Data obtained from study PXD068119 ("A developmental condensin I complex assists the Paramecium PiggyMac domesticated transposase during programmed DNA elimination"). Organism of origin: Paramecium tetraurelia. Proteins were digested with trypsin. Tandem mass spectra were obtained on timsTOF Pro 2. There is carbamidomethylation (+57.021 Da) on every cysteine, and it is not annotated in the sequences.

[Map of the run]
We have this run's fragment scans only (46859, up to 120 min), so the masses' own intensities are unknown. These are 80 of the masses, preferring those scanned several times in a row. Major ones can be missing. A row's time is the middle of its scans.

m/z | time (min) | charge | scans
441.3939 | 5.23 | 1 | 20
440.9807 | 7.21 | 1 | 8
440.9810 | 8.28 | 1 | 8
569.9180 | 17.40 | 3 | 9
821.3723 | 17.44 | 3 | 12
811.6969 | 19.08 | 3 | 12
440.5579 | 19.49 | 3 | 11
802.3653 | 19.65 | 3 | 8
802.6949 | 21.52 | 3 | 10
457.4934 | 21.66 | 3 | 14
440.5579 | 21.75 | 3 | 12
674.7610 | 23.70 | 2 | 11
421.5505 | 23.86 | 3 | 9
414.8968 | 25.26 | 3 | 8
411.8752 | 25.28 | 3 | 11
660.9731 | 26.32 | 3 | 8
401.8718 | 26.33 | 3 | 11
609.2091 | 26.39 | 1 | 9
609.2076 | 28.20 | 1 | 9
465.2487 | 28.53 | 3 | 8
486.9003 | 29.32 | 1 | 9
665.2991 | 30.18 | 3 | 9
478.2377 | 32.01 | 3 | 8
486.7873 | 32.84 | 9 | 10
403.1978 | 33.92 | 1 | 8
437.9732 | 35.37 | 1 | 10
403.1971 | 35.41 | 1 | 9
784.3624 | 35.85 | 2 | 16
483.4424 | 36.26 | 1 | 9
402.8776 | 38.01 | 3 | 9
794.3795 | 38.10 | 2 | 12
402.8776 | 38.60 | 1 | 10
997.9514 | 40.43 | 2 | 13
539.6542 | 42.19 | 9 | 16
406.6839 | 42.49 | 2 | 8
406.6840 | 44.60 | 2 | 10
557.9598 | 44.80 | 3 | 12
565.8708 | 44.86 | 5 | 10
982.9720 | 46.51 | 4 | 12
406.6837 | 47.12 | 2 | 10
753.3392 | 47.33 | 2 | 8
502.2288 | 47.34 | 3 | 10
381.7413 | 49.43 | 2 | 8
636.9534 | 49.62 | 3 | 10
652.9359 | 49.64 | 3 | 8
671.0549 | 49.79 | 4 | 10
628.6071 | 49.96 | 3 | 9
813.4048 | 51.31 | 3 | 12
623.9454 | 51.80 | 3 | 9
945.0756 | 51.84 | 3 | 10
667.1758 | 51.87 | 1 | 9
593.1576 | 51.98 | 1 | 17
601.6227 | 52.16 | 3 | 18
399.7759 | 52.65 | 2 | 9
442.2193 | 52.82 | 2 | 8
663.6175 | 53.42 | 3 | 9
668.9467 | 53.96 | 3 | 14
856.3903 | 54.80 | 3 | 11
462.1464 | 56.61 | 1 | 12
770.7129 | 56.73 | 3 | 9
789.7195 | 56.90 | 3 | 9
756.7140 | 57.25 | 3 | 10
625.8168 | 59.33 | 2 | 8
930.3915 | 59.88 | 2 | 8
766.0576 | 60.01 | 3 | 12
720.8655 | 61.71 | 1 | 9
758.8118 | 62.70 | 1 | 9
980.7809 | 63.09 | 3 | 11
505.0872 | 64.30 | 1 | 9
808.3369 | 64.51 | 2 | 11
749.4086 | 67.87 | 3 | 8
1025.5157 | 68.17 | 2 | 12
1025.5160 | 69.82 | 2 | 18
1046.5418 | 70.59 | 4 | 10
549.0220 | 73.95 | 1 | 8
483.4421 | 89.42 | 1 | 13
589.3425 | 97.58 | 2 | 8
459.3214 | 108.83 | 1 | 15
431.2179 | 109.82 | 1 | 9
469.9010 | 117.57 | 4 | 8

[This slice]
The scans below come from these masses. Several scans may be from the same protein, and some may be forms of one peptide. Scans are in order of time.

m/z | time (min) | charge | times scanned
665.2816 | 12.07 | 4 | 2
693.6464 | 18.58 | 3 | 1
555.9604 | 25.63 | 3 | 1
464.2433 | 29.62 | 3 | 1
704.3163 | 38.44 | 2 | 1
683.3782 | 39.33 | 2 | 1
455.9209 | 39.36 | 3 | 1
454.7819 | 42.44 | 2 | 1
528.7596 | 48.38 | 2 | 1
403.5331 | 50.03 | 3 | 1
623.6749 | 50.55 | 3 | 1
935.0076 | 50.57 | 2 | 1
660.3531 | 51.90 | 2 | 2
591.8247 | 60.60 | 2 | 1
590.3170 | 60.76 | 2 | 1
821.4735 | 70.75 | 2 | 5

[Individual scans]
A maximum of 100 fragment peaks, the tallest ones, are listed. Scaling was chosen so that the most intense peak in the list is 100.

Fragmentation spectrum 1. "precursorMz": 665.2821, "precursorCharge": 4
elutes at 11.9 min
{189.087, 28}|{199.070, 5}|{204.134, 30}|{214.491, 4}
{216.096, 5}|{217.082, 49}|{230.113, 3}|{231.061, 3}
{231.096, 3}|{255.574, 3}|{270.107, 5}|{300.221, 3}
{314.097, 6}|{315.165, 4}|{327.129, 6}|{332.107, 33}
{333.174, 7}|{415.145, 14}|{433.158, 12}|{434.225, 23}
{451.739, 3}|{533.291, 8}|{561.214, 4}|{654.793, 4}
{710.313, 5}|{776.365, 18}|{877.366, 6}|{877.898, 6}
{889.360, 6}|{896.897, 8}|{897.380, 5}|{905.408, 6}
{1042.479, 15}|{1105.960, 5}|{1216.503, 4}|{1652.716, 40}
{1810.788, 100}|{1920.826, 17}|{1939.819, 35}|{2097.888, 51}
Peak annotations: 204.134 = y2; 333.174 = y3; 434.225 = y4; 533.291 = y5; 776.365 = y7; 905.408 = y8; 1042.479 = y9; 654.793 = y11++; 1652.716 = y14; 1810.788 = y16; 1939.819 = y17; 2097.888 = y19; 217.082 = b2; 332.107 = b3; 433.158 = b4; 561.214 = b5; 315.165 = y3-H2O; 710.313 = y12-NH3++; 896.897 = y16-H2O++; 897.380 = y16-NH3++; 199.070 = b2-H2O; 314.097 = b3-H2O; 415.145 = b4-H2O; 189.087 = a2; 230.113 = int TQ; 231.061 = int DD; 231.096 = int TE
What it could be:
* TDDTQGTEGTTDQHEHENEVTEGK (99%)

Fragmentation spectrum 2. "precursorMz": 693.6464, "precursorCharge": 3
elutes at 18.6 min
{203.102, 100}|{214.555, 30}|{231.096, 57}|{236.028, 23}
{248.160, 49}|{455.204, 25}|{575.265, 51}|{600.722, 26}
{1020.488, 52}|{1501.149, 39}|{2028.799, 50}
Peak annotations: 248.160 = y2; 575.265 = y5; 1020.488 = y9; 231.096 = b2; 203.102 = a2
What it could be:
* TEGTTDEPEVTESKPDDTK (60%)
* other (40%)

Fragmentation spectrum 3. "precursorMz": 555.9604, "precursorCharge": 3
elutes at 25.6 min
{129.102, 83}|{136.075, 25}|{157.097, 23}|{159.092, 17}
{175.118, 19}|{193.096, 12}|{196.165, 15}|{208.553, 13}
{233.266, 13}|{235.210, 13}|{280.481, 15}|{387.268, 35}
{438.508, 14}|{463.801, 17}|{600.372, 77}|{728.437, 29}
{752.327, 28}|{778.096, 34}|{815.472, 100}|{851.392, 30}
Peak annotations: 175.118 = y1; 387.268 = y3; 600.372 = y5; 728.437 = y6; 815.472 = y7; 157.097 = b2; 752.327 = b7; 851.392 = b8; 129.102 = a2
What it could be:
* GVSEHQNVSQNVVLR (99%)

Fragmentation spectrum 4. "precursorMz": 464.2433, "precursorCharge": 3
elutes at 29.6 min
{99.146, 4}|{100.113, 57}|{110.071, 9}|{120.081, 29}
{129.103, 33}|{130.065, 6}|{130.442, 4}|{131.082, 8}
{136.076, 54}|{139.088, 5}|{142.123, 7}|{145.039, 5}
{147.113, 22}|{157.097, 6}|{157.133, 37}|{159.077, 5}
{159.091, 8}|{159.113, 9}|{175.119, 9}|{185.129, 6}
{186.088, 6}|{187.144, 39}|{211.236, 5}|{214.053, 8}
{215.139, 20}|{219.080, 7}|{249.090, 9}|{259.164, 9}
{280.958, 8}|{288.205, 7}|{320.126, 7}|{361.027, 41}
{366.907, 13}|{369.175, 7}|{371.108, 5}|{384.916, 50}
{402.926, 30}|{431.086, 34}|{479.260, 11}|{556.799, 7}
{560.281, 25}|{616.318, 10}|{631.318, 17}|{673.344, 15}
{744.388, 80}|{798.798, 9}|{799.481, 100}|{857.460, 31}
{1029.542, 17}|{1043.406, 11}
Peak annotations: 147.113 = y1; 479.260 = y5; 616.318 = y6; 673.344 = y7; 744.388 = y8; 857.460 = y9; 1029.542 = y11; 215.139 = b2; 129.103 = y1-H2O; 187.144 = a2; 320.126 = int TM[+15.9949]A; 110.071 = imm H; 120.081 = imm F
What it could be:
* ITM[+15.9949]ATLAGHGFGAK (99%)

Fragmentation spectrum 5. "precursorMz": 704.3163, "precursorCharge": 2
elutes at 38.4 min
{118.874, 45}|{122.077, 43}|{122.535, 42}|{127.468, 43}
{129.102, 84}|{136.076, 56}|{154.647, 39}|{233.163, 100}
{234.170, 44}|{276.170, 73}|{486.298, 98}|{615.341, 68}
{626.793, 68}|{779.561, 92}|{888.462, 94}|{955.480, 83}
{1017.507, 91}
Peak annotations: 486.298 = y4; 615.341 = y5; 888.462 = y7; 1017.507 = y8
What it could be:
* NEM[+15.9949]ECLETPLR (90%)

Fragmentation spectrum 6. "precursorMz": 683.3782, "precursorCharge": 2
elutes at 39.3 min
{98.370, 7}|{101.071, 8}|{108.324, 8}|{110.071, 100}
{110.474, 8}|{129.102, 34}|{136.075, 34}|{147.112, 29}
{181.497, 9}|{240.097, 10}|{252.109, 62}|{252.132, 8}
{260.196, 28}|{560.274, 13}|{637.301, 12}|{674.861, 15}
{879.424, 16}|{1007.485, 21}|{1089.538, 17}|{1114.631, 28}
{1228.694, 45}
Peak annotations: 147.112 = y1; 260.196 = y2; 1114.631 = y10; 1228.694 = y11; 252.109 = b2; 637.301 = b6; 879.424 = b8; 1007.485 = b9; 129.102 = y1-H2O; 1089.538 = b10-NH3; 674.861 = parent-NH3++; 101.071 = imm Q; 110.071 = imm H
What it could be:
* HNGNLTLEQVIK (99%)

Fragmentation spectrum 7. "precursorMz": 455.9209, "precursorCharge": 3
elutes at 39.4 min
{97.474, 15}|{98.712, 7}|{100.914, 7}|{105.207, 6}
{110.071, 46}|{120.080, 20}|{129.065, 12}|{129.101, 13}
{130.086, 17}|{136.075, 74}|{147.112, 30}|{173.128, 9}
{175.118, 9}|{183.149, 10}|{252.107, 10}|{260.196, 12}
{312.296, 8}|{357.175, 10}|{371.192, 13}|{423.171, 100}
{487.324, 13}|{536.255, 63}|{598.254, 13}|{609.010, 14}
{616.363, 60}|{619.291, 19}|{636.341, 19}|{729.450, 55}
The same neutral mass as scan 6, at another charge and at about the same time. The peaks in common include that scan's b2, y1 and y2.
Peak annotations: 147.112 = y1; 260.196 = y2; 487.324 = y4; 616.363 = y5; 729.450 = y6; 252.107 = b2; 423.171 = b4; 536.255 = b5; 129.101 = y1-H2O; 130.086 = y1-NH3; 619.291 = b6-H2O; 357.175 = int EQV; 371.192 = int LEQ; 110.071 = imm H
What it could be:
* HNGNLTLEQVIK (99%)

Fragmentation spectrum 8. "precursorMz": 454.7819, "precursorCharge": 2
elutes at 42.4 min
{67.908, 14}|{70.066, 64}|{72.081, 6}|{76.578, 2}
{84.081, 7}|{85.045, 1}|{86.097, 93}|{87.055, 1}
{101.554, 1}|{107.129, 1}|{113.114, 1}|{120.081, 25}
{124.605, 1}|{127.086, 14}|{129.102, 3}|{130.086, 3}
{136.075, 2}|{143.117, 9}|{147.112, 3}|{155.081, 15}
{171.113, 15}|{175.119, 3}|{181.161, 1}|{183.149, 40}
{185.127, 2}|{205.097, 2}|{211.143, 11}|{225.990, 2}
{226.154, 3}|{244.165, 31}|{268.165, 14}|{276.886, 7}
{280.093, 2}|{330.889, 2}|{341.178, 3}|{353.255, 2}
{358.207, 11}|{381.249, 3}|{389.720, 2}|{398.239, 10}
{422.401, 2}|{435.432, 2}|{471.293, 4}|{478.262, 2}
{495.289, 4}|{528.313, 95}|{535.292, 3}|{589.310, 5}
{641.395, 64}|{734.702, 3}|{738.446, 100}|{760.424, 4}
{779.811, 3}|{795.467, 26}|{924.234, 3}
Peak annotations: 147.112 = y1; 244.165 = y2; 358.207 = y3; 471.293 = y4; 528.313 = y5; 641.395 = y6; 738.446 = y7; 795.467 = y8; 398.239 = y8++; 171.113 = b2; 268.165 = b3; 381.249 = b4; 129.102 = y1-H2O; 130.086 = y1-NH3; 226.154 = y2-H2O; 341.178 = y3-NH3; 143.117 = a2; 353.255 = a4; 127.086 = int GP-CO; 155.081 = int GP; 183.149 = int PL-CO; 211.143 = int PL; 495.289 = int PLGLN; 70.066 = imm P; 84.081 = imm K-NH3; 86.097 = imm L/I; 87.055 = imm N
What it could be:
* LGPLGLNPK (99%)

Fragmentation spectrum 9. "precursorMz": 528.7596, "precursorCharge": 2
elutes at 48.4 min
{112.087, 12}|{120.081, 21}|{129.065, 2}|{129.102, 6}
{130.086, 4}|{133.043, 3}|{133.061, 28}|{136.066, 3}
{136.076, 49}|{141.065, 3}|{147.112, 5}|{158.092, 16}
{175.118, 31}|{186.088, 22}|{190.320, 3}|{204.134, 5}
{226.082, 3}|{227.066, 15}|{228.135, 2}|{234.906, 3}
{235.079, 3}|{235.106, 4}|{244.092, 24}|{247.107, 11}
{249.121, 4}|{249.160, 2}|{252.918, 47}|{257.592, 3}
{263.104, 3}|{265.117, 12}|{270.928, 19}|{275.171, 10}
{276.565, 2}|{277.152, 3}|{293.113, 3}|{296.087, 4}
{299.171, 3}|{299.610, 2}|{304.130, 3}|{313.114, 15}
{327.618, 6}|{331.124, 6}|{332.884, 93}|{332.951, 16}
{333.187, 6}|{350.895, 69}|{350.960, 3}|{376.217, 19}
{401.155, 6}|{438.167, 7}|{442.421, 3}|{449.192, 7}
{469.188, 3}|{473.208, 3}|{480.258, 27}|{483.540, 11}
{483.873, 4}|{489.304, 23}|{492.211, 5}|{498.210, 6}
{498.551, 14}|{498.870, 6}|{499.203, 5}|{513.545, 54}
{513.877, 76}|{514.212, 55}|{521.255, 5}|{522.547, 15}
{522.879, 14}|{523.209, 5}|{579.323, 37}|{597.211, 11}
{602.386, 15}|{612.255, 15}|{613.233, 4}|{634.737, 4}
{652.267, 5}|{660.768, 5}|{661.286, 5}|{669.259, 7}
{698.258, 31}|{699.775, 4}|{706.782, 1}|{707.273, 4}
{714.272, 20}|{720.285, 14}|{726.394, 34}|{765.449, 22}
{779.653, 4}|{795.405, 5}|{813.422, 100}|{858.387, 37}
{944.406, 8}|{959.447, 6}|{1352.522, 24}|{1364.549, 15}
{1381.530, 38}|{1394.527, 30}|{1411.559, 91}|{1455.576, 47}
Peak annotations: 175.118 = y1; 333.187 = y3; 480.258 = y4; 579.323 = y5; 726.394 = y6; 813.422 = y7; 244.092 = b2; 331.124 = b3; 158.092 = y1-NH3; 795.405 = y7-H2O; 226.082 = b2-H2O; 227.066 = b2-NH3; 313.114 = b3-H2O; 112.087 = imm R-NH3; 120.081 = imm F
What it could be:
* DQSFVFASR (99%)
Apparently also in the isolation window: EYYLLTAGK (2+), giving 147.112 = y1; 204.134 = y2; 275.171 = y3; 293.113 = b2; 376.217 = y4; 489.304 = y5; 602.386 = y6; 765.449 = y7

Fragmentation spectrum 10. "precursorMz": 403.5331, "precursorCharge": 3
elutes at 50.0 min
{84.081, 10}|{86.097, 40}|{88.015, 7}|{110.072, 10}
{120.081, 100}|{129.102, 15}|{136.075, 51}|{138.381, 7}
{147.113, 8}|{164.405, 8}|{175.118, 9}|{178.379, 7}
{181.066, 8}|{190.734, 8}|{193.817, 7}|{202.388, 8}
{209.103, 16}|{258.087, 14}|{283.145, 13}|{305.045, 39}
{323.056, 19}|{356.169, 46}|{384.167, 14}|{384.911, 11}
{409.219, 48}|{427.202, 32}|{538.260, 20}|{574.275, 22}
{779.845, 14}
Peak annotations: 175.118 = y1; 409.219 = y3; 538.260 = y4; 209.103 = b2; 356.169 = b3; 427.202 = b4; 574.275 = b5; 110.072 = imm H; 120.081 = imm F
What it could be:
* AHFAFPEFSR (99%)

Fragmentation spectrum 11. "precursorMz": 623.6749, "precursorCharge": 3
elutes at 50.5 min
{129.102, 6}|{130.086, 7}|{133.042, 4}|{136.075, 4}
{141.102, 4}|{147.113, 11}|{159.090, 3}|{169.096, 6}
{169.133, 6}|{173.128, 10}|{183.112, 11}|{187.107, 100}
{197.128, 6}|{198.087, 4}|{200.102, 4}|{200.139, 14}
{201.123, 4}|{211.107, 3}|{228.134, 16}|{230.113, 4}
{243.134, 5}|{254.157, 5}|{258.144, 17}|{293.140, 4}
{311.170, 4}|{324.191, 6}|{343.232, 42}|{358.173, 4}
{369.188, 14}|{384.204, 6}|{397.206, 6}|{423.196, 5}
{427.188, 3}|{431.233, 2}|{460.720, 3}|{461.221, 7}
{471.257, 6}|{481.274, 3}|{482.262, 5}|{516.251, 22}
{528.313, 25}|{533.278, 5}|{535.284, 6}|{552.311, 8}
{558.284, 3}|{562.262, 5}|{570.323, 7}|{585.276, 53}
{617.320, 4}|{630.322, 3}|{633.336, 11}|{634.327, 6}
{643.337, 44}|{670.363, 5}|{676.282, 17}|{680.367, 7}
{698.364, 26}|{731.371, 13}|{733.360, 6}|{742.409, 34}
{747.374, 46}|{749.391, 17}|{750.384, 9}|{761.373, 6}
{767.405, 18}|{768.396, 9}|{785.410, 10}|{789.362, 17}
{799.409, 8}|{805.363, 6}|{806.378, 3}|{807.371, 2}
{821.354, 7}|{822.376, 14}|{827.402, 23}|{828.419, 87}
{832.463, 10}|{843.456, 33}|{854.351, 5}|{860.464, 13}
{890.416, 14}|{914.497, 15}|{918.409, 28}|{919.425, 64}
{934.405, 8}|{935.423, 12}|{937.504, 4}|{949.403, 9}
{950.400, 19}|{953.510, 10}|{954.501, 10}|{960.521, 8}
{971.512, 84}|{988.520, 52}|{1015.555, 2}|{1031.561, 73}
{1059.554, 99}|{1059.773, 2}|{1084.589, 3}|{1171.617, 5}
Peak annotations: 147.113 = y1; 343.232 = y3; 528.313 = y5; 643.337 = y6; 742.409 = y7; 843.456 = y8; 914.497 = y9; 971.512 = y10; 1084.589 = y11; 1171.617 = y12; 228.134 = b2; 570.323 = b6; 785.410 = b8; 129.102 = y1-H2O; 130.086 = y1-NH3; 953.510 = y10-H2O; 211.107 = b2-NH3; 324.191 = b3-NH3; 481.274 = b5-H2O; 482.262 = b5-NH3; 552.311 = b6-H2O; 680.367 = b7-H2O; 767.405 = b8-H2O; 937.504 = b10-H2O; 200.139 = a2; 230.113 = int GTA; 258.144 = int SLG; 358.173 = int GTAQ
What it could be:
* QVLGTAQSLGATVDGQPVK (99%)

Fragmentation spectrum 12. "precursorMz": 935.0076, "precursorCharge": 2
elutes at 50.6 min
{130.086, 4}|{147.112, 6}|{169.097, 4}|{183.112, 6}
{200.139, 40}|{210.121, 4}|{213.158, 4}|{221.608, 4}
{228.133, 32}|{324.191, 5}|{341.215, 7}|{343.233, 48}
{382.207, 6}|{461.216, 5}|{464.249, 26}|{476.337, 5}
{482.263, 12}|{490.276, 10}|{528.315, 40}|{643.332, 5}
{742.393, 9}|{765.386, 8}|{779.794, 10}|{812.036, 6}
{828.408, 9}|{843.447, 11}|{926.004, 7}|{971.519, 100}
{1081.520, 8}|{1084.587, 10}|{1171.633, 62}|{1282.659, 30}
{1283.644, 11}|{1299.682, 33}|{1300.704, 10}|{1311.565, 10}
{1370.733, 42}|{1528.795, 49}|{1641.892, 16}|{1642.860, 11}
Same neutral mass as scan 11, in a different charge state and at about the same time. Shared peaks include that scan's y1, y3, y5, y6, y8, y10, y11 and y12.
Peak annotations: 147.112 = y1; 343.233 = y3; 528.315 = y5; 643.332 = y6; 843.447 = y8; 971.519 = y10; 1084.587 = y11; 1171.633 = y12; 1299.682 = y13; 1370.733 = y14; 1528.795 = y16; 1641.892 = y17; 228.133 = b2; 341.215 = b3; 130.086 = y1-NH3; 1282.659 = y13-NH3; 210.121 = b2-H2O; 324.191 = b3-NH3; 482.263 = b5-NH3; 200.139 = a2; 926.004 = parent-H2O++; 213.158 = int VL; 382.207 = int GQPV
What it could be:
* QVLGTAQSLGATVDGQPVK (99%)

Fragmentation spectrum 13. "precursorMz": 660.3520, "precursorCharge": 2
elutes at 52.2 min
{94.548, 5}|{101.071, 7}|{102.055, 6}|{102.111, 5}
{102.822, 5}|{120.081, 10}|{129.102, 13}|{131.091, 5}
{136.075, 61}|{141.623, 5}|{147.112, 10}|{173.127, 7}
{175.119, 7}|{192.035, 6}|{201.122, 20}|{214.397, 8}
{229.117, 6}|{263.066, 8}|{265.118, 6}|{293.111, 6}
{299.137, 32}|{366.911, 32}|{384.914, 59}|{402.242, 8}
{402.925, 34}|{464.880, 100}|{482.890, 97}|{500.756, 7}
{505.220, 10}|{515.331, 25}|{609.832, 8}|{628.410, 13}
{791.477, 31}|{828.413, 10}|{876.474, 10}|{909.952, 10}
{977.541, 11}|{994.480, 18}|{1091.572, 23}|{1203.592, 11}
Peak annotations: 175.119 = y1; 402.242 = y3; 515.331 = y4; 628.410 = y5; 791.477 = y6; 977.541 = y8; 1091.572 = y9; 229.117 = b2; 1203.592 = y10-NH3; 201.122 = a2; 102.055 = imm E; 136.075 = imm Y
What it could be:
* VENGEYIINIR (99%)

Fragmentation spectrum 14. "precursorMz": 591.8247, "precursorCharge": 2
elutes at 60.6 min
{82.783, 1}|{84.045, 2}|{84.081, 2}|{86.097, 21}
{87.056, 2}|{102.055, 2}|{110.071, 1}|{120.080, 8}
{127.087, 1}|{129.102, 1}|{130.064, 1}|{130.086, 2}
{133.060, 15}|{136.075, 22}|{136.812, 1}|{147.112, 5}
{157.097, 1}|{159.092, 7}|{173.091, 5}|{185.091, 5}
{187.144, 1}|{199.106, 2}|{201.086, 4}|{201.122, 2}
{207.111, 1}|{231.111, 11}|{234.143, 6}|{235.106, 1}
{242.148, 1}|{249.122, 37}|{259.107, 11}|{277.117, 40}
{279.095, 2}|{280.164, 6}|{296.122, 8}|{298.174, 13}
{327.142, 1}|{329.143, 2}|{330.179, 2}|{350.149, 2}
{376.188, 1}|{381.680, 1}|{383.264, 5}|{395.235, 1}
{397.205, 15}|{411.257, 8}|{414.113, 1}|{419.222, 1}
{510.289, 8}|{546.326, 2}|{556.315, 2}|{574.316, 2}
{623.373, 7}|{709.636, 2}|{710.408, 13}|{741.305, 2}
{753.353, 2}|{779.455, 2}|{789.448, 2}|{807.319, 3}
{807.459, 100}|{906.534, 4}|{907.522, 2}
Peak annotations: 147.112 = y1; 234.143 = y2; 397.205 = y3; 510.289 = y4; 623.373 = y5; 710.408 = y6; 807.459 = y7; 906.534 = y8; 277.117 = b2; 376.188 = b3; 129.102 = y1-H2O; 130.086 = y1-NH3; 789.448 = y7-H2O; 259.107 = b2-H2O; 102.055 = a1; 249.122 = a2; 157.097 = int PS-CO; 185.091 = int PS; 201.122 = int SI; 280.164 = int PSI-H2O; 298.174 = int PSI; 411.257 = int PSII; 84.045 = imm E-H2O; 84.081 = imm K-NH3; 86.097 = imm L/I; 120.080 = imm F; 136.075 = imm Y
What it could be:
* EFVPSIIYSK (99%)

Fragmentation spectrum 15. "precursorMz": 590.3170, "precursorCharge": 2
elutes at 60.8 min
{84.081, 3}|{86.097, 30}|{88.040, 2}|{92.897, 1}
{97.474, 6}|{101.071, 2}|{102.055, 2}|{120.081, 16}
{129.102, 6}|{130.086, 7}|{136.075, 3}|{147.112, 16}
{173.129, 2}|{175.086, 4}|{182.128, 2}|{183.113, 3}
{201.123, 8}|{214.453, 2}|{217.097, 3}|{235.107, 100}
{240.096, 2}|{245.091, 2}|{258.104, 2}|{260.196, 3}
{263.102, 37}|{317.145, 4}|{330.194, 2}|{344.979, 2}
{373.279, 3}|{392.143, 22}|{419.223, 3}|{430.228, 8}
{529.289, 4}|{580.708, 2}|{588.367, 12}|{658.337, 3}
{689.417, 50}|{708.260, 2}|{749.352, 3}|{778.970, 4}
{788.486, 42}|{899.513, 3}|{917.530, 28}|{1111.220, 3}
Peak annotations: 147.112 = y1; 260.196 = y2; 373.279 = y3; 588.367 = y5; 689.417 = y6; 788.486 = y7; 917.530 = y8; 263.102 = b2; 392.143 = b3; 129.102 = y1-H2O; 130.086 = y1-NH3; 899.513 = y8-H2O; 245.091 = b2-H2O; 88.040 = a1; 235.107 = a2; 173.129 = int VT-CO; 183.113 = int VT-H2O; 201.123 = int VT; 317.145 = int TSQ; 430.228 = int TSQL; 84.081 = imm K-NH3; 86.097 = imm L/I; 101.071 = imm Q; 102.055 = imm E; 120.081 = imm F
What it could be:
* DFEVTSQLIK (99%)

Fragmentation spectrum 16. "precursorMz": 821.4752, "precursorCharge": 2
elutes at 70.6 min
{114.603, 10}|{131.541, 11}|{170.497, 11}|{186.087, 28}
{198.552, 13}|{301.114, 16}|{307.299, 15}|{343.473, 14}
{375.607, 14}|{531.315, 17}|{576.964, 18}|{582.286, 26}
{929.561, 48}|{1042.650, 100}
Peak annotations: 929.561 = y9; 1042.650 = y10; 186.087 = b2; 301.114 = b3; 582.286 = b6-H2O
What it could be:
* NADVTVIPTSSALLIK (90%)

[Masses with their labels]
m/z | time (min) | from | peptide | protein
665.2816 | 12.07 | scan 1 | TDDTQGTEGTTDQHEHENEVTEGK | Uncharacterized protein (A0BWN0)
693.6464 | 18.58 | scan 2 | TEGTTDEPEVTESKPDDTK (uncertain) | Uncharacterized protein (A0BWN0), if the peptide is right
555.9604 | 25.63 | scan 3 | GVSEHQNVSQNVVLR | AB hydrolase-1 domain-containing protein (A0D765)
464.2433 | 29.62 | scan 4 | ITM[+15.9949]ATLAGHGFGAK | AB hydrolase-1 domain-containing protein (A0D765)
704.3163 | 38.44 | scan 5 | NEM[+15.9949]ECLETPLR | Uncharacterized protein (A0BWN0)
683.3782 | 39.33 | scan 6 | HNGNLTLEQVIK | Chromosome undetermined scaffold_101, whole genome shotgun sequence (A0BE24)
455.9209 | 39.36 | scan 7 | HNGNLTLEQVIK | Chromosome undetermined scaffold_101, whole genome shotgun sequence (A0BE24)
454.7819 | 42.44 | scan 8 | LGPLGLNPK | Chromosome undetermined scaffold_101, whole genome shotgun sequence (A0BE24)
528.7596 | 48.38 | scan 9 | DQSFVFASR | AB hydrolase-1 domain-containing protein (A0D765)
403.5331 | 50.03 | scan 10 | AHFAFPEFSR | AB hydrolase-1 domain-containing protein (A0D765)
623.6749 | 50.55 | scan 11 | QVLGTAQSLGATVDGQPVK | Chromosome undetermined scaffold_101, whole genome shotgun sequence (A0BE24)
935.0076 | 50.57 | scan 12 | QVLGTAQSLGATVDGQPVK | Chromosome undetermined scaffold_101, whole genome shotgun sequence (A0BE24)
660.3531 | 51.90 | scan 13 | VENGEYIINIR | Lipid-binding serum glycoprotein N-terminal domain-containing protein (A0CIG5)
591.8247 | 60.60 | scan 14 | EFVPSIIYSK | AB hydrolase-1 domain-containing protein (A0D765)
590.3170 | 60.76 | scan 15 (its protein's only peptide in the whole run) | DFEVTSQLIK | Uncharacterized protein (A0EI07) (rests on one peptide)
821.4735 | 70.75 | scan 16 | NADVTVIPTSSALLIK | Chromosome undetermined scaffold_101, whole genome shotgun sequence (A0BE24)

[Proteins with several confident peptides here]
- Scans 1 and 5: 2 peptides of Uncharacterized protein (GSPATT00032799001, A0BWN0). These scans cover residues 716-739 and 835-845 of its 870 residues. Scan 2 may belong here too.
- Scans 3, 4, 9, 10 and 14: 5 peptides of AB hydrolase-1 domain-containing protein (GSPATT00001923001, A0D765). These scans cover residues 18-32, 111-124, 243-252, 296-304 and 328-337 of its 370 residues.
- Scans 6, 7, 8, 11, 12 and 16: 4 peptides of Chromosome undetermined scaffold_101, whole genome shotgun sequence (GSPATT00007331001, A0BE24). These scans cover residues 32-40, 68-83, 100-111 and 131-149 of its 164 residues.